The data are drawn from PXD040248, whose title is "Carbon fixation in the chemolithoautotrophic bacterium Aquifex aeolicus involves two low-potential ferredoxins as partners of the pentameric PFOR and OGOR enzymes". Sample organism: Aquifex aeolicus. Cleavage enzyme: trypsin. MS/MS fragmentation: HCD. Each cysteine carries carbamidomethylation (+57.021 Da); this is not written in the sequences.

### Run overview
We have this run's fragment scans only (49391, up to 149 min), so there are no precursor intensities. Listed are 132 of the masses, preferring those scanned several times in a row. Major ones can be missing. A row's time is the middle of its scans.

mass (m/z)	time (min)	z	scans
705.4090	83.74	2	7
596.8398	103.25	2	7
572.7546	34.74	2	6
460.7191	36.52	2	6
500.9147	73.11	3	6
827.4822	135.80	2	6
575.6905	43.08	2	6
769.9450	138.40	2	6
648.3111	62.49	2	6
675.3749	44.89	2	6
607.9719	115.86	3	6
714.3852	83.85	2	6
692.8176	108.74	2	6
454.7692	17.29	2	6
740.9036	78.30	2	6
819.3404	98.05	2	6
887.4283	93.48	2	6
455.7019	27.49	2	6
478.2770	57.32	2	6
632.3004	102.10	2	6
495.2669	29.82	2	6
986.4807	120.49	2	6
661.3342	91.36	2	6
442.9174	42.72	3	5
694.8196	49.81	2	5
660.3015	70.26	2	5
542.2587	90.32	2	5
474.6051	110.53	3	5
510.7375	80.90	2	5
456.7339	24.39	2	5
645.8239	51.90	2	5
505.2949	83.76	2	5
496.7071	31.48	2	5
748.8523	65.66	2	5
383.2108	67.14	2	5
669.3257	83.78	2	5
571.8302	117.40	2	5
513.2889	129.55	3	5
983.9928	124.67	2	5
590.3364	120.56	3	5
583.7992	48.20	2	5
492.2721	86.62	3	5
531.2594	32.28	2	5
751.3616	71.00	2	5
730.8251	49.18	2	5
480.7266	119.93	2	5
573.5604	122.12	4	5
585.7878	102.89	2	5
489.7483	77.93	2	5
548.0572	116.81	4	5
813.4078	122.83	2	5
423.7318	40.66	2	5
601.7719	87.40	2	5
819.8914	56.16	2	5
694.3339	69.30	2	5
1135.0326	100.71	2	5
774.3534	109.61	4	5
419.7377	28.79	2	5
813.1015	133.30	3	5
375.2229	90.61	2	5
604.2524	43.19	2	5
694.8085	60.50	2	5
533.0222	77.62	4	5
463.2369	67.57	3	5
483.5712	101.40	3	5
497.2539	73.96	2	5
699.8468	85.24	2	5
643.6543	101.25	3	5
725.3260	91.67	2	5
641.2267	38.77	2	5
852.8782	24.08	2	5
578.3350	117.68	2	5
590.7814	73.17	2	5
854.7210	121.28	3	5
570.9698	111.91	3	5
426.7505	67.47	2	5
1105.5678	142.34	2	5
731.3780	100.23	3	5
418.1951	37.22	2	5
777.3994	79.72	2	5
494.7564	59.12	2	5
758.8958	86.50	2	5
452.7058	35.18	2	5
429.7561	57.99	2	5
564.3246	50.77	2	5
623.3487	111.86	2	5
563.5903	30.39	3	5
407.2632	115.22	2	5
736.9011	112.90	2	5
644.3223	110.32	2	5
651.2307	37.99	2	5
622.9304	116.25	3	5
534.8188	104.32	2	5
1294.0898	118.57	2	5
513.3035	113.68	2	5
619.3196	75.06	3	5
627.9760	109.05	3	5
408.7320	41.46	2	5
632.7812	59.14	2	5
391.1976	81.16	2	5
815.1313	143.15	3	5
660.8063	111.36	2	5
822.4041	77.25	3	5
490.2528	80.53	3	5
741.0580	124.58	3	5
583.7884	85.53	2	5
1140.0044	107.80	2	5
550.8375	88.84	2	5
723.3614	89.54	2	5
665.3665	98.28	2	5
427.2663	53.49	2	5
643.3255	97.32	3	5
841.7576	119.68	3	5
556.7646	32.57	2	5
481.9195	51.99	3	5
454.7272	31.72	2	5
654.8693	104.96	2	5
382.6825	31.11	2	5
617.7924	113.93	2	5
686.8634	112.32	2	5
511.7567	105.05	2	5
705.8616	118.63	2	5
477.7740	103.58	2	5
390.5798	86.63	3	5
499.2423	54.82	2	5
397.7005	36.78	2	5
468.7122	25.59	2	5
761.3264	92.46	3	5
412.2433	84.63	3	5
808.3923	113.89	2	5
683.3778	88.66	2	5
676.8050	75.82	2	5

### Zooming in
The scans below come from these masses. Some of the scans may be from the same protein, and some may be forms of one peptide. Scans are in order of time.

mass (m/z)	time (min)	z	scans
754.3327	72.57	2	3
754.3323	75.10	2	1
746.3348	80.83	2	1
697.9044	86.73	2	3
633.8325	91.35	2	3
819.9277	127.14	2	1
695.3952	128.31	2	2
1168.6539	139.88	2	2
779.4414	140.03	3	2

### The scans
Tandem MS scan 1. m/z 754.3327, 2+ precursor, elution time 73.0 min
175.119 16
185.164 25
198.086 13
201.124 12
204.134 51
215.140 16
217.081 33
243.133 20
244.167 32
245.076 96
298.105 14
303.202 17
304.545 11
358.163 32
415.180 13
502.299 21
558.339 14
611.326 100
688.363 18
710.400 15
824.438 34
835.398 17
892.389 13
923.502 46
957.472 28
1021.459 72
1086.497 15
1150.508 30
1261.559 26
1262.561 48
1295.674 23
First choice: DELEGEM(+15.99)GEAQVGK [99%]
Interpreted peaks:
245.076  b2
1021.459  y10
204.134  y2
217.081  a2
358.163  b3
1150.508  y11
502.299  y5
243.133  int. EL
688.363  y7
303.202  y3
835.398  y8
215.140  int. EL-CO

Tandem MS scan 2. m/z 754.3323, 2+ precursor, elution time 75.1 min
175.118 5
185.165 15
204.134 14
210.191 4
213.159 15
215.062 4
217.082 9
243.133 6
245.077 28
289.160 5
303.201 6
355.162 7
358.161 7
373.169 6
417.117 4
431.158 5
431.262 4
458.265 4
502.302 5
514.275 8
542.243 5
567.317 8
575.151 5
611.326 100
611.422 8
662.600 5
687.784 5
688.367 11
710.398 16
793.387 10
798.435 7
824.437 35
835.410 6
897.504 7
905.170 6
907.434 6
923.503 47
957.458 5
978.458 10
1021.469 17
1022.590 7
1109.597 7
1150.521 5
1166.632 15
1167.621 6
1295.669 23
The same precursor as scan 1, but 2 min later. Recurring here: scan 1's b3, y2, y3, y5, y7, y8, y10 and y11.
First choice: DELEGEM(+15.99)GEAQVGK [99%]
Interpreted peaks:
245.077  b2
1021.469  y10
204.134  y2
688.367  y7
217.082  a2
358.161  b3
303.201  y3
835.410  y8
1150.521  y11
502.302  y5
431.262  y4
Probable co-eluting peptide: IVEGSVVNVPPQGGR, 2+, precursor 754.41. Ions: y1 175.118, b2 213.159, y3 289.160, y5 514.275, y6 611.326, y7 710.398, b8 798.435, y8 824.437, b9 897.504, y9 923.503, y12 1166.632, y13 1295.669

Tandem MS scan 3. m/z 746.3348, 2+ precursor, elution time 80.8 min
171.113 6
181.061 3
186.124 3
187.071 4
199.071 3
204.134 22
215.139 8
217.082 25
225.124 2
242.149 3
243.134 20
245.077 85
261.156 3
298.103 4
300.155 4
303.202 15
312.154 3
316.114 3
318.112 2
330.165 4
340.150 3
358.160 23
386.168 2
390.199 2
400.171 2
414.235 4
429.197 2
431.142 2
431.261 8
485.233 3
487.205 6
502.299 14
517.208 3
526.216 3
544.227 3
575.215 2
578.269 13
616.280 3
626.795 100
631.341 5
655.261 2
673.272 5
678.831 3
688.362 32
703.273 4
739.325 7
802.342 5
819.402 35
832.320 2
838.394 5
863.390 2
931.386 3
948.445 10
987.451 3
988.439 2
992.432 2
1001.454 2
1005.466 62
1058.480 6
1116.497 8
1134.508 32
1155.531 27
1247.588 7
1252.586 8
Compared with scan 2, the neutral mass is about 16.00 Da lighter. The peaks in common include that scan's b2, b3, y2, y3, y4, y5 and y7. Shifted by that mass: that scan's y8 to 819.402, y10 to 1005.466, y11 to 1134.508.
First choice: DELEGEMGEAQVGK [99%]
Interpreted peaks:
245.077  b2
1005.466  y10
819.402  y8
688.362  y7
1134.508  y11
217.082  a2
358.160  b3
204.134  y2
243.134  int. EL
303.202  y3
502.299  y5
948.445  y9
215.139  int. EL-CO
431.261  y4
1116.497  y11-H2O
1247.588  y12
487.205  b4
673.272  b6
631.341  y6
414.235  y4-NH3
330.165  a3
300.155  int. LEG
187.071  int. EG
298.103  int. EGE-H2O
987.451  y10-H2O
186.124  y2-H2O
340.150  b3-H2O
316.114  int. EGE
544.227  b5
526.216  b5-H2O
386.168  int. GEAQ
318.112  int. GEM
429.197  int. ELEG
225.124  int. EL-H2O
988.439  y10-NH3
655.261  b6-H2O

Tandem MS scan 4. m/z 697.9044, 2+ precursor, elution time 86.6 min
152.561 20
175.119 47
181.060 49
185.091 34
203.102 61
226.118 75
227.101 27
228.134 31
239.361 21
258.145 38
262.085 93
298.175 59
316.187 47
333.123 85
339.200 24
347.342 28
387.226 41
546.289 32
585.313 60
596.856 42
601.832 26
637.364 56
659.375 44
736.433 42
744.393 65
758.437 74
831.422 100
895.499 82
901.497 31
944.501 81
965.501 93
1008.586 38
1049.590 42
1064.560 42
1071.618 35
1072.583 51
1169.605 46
First choice: TTLALHVIAEAQK [99%]
Interpreted peaks:
895.499  y8
758.437  y7
203.102  b2
298.175  b3-H2O
637.364  b6
316.187  b3
659.375  y6
596.856  y11^2
736.433  b7
1049.590  b10
387.226  b4
258.145  y2-NH3
1008.586  y9
185.091  b2-H2O
546.289  y5

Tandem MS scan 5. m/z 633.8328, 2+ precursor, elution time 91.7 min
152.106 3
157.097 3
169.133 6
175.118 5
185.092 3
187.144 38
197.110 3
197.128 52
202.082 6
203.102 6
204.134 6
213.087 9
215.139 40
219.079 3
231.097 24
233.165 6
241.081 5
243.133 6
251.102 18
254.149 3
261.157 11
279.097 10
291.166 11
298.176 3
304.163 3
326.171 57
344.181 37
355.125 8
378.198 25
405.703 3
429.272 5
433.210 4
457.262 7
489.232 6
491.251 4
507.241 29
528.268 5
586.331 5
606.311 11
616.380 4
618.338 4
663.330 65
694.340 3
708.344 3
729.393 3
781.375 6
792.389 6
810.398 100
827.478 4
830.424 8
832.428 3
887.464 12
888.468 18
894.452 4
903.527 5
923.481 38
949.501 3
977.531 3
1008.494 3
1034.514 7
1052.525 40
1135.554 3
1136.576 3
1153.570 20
First choice: ITEIFGVESSGK [99%]
Interpreted peaks:
810.398  y8
663.330  y7
326.171  b3-H2O
197.128  b2-H2O
1052.525  y10
215.139  b2
187.144  a2
923.481  y9
344.181  b3
507.241  y5
378.198  y4
231.097  int. TE
1153.570  y11
261.157  int. IF
291.166  y3
606.311  y6
213.087  int. TE-H2O
1034.514  y10-H2O
457.262  b4
203.102  int. TE-CO
489.232  y5-H2O
204.134  y2
233.165  int. IF-CO
243.133  int. EI
792.389  y8-H2O
429.272  a4
433.210  int. FGVE
491.251  int. TEIF
405.703  y8^2
1135.554  y11-H2O
304.163  int. FGV
157.097  int. GV

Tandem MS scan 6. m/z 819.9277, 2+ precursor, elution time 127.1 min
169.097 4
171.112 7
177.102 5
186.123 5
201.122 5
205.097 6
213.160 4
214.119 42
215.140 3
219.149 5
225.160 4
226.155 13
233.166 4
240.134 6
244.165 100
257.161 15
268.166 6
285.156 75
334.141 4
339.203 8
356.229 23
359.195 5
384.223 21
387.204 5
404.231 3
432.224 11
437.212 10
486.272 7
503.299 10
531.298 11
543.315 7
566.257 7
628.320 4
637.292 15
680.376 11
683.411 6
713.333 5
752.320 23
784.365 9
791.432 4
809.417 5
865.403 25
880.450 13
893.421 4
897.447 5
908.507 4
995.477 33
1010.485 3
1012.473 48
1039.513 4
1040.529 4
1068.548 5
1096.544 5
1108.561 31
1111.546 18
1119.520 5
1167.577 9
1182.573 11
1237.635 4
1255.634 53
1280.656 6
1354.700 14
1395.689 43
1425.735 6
First choice: GGVAVFIDAEHALDPK [99%]
Interpreted peaks:
244.165  y2
285.156  b4
1255.634  y11
1395.689  b14
214.119  b3
995.477  y9
1108.561  y10
356.229  a5
384.223  b5
257.161  a4
1354.700  y12
880.450  y8
226.155  y2-H2O
680.376  y6
531.298  b6
503.299  a6
437.212  int. HALD
1167.577  b12
543.315  y5
171.112  int. VA
1280.656  b13
1425.735  y13
1096.544  b11
186.123  a3
1068.548  a11
359.195  y3
809.417  y7
628.320  y11^2
1237.635  y11-H2O

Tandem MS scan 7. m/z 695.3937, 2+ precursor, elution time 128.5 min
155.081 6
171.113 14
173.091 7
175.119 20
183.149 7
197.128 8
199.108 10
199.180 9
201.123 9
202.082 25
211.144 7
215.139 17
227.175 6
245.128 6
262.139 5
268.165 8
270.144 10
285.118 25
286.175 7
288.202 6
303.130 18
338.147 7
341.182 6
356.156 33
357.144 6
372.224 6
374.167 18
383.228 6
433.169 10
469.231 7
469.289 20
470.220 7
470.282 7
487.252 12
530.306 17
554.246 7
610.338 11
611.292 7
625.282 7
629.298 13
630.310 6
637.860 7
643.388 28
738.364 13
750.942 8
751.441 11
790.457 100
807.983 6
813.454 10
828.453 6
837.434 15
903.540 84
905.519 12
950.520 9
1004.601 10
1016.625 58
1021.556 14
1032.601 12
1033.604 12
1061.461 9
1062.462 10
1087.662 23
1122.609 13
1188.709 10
First choice: SNTALIFINQIR [99%]
Interpreted peaks:
790.457  y6
903.540  y7
1016.625  y8
356.156  b4-H2O
643.388  y5
202.082  b2
285.118  b3-H2O
1087.662  y9
175.119  y1
303.130  b3
374.167  b4
530.306  y4
487.252  b5
1188.709  y10
199.180  int. LI-CO
268.165  int. TAL-H2O
470.220  b5-NH3
173.091  int. TA
286.175  int. TAL
155.081  int. TA-H2O
288.202  y2
357.144  b4-NH3
227.175  int. LI

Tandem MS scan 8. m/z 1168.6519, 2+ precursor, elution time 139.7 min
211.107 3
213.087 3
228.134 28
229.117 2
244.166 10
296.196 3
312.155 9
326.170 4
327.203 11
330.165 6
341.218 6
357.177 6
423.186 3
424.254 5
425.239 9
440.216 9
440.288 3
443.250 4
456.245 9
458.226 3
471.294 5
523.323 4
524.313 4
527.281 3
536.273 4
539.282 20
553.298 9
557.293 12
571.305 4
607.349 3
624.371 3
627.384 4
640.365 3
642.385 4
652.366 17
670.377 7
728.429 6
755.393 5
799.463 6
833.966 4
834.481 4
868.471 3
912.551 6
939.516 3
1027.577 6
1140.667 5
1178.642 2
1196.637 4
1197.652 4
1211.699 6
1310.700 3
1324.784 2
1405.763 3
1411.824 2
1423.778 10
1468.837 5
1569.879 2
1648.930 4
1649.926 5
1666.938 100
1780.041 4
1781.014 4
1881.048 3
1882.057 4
First choice: VQVETIPTGSLALDIATGVGGIPK [99%]
Interpreted peaks:
1666.938  y18
228.134  b2
539.282  b5-H2O
652.366  b6-H2O
557.293  b5
327.203  b3
244.166  y2
456.245  b4
312.155  int. VET-H2O
670.377  b6
357.177  int. QVE
330.165  int. VET
912.551  y10
799.463  y9
1211.699  y13
1027.577  y11
728.429  y8
1468.837  y16
1649.926  y18-H2O+i
1140.667  y12
471.294  y5
627.384  y7
443.250  int. VETI
1648.930  y18-H2O
833.966  y18^2
642.385  a6
868.471  b8
527.281  int. PTGSLA
458.226  int. QVET
211.107  b2-NH3
1178.642  b12-H2O
229.117  int. VE
1411.824  y15
1324.784  y14
1569.879  y17

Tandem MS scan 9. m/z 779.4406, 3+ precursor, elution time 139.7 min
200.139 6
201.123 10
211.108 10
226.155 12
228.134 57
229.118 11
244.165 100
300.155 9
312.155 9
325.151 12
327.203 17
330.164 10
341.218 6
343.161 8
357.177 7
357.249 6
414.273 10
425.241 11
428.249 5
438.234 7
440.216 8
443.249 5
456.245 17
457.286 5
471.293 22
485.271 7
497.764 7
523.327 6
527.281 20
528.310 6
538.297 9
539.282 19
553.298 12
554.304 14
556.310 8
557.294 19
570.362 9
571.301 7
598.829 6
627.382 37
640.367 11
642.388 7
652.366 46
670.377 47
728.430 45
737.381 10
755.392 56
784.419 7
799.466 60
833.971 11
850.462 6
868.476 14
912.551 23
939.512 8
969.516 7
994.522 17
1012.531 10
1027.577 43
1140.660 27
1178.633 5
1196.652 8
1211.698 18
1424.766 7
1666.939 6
Same neutral mass as scan 8, at another charge and at about the same time. The peaks in common include that scan's y8, y9, y10, y11, y12, y13, y18 and y18^2.
First choice: VQVETIPTGSLALDIATGVGGIPK [99%]
Interpreted peaks:
244.165  y2
799.466  y9
228.134  b2
670.377  b6
652.366  b6-H2O
728.430  y8
1027.577  y11
627.382  y7
1140.660  y12
912.551  y10
471.293  y5
527.281  int. PTGSLA
557.294  b5
539.282  b5-H2O
1211.698  y13
994.522  b10-H2O
327.203  b3
456.245  b4
868.476  b8
226.155  y2-H2O
229.118  int. VE
833.971  y18^2
201.123  int. SL
211.108  b2-NH3
414.273  y4
330.164  int. VET
1012.531  b10
300.155  int. ALD
312.155  int. VET-H2O
570.362  y6
1196.652  b12
343.161  int. PTGS
1424.766  b14
357.177  int. QVE
438.234  b4-H2O
357.249  y3
1666.939  y18
850.462  b8-H2O
200.139  a2
443.249  int. VETI
428.249  a4
1178.633  b12-H2O

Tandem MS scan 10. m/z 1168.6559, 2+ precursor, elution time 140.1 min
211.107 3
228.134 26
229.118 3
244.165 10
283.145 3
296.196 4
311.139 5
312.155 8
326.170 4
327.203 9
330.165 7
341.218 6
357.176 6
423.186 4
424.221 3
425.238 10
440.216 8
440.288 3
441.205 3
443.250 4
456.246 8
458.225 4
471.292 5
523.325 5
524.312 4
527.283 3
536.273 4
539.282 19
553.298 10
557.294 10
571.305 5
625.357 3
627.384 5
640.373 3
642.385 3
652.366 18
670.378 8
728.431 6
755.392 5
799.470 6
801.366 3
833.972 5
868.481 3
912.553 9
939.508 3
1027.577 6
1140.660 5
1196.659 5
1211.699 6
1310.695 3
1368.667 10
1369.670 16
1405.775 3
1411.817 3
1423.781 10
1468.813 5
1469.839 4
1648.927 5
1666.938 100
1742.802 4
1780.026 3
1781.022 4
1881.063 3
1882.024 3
Same neutral mass as scan 9, at another charge and at about the same time. Shared peaks include that scan's y8, y9, y10, y11, y12, y13, y18 and y18^2.
First choice: VQVETIPTGSLALDIATGVGGIPK [99%]
Interpreted peaks:
1666.938  y18
228.134  b2
539.282  b5-H2O
652.366  b6-H2O
244.165  y2
557.294  b5
327.203  b3
912.553  y10
312.155  int. VET-H2O
456.246  b4
670.378  b6
330.165  int. VET
357.176  int. QVE
1211.699  y13
799.470  y9
1027.577  y11
728.431  y8
1648.927  y18-H2O
833.972  y18^2
471.292  y5
1196.659  b12
1140.660  y12
627.384  y7
1781.022  y19+i
443.250  int. VETI
458.225  int. QVET
868.481  b8
211.107  b2-NH3
1881.063  y20
1780.026  y19
229.118  int. VE
1411.817  y15
527.283  int. PTGSLA
642.385  a6

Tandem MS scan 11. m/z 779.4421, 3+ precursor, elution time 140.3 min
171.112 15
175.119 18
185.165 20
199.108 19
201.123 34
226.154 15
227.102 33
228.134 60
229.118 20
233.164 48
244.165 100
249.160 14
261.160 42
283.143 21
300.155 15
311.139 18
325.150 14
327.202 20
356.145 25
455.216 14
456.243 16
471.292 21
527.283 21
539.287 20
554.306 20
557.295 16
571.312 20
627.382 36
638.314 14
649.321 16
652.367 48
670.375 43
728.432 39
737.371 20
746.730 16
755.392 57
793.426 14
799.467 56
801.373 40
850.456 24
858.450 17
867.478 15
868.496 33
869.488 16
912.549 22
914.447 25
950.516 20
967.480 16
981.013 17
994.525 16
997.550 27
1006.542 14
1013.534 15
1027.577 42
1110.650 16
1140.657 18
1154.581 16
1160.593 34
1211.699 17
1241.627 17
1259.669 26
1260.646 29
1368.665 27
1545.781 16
Same precursor as scan 9. The peaks in common include scan 9's y5, y7, y8, y9, y10, y11, y12 and y13.
First choice: VQVETIPTGSLALDIATGVGGIPK [99%]
Interpreted peaks:
244.165  y2
228.134  b2
799.467  y9
652.367  b6-H2O
670.375  b6
1027.577  y11
728.432  y8
627.382  y7
912.549  y10
471.292  y5
527.283  int. PTGSLA
327.202  b3
539.287  b5-H2O
1140.657  y12
1211.699  y13
557.295  b5
456.243  b4
994.525  b10-H2O
300.155  int. ALD
226.154  y2-H2O

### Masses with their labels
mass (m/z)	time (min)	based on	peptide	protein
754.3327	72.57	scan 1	DELEGEM(+15.99)GEAQVGK	recA
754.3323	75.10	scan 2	DELEGEM(+15.99)GEAQVGK	recA
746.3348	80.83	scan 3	DELEGEMGEAQVGK	recA
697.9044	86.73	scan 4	TTLALHVIAEAQK	recA
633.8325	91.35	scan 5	ITEIFGVESSGK	recA
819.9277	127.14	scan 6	GGVAVFIDAEHALDPK	recA
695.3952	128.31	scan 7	SNTALIFINQIR	recA
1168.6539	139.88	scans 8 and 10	VQVETIPTGSLALDIATGVGGIPK	recA
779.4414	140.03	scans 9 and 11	VQVETIPTGSLALDIATGVGGIPK	recA

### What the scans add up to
- Scans 1, 2, 3, 4, 5, 6, 7, 8, 9, 10 and 11: 6 peptides of Protein RecA (recA, O67905). These scans cover residues 37-60, 63-87, 89-104, 155-168 and 187-198 of its 345 residues.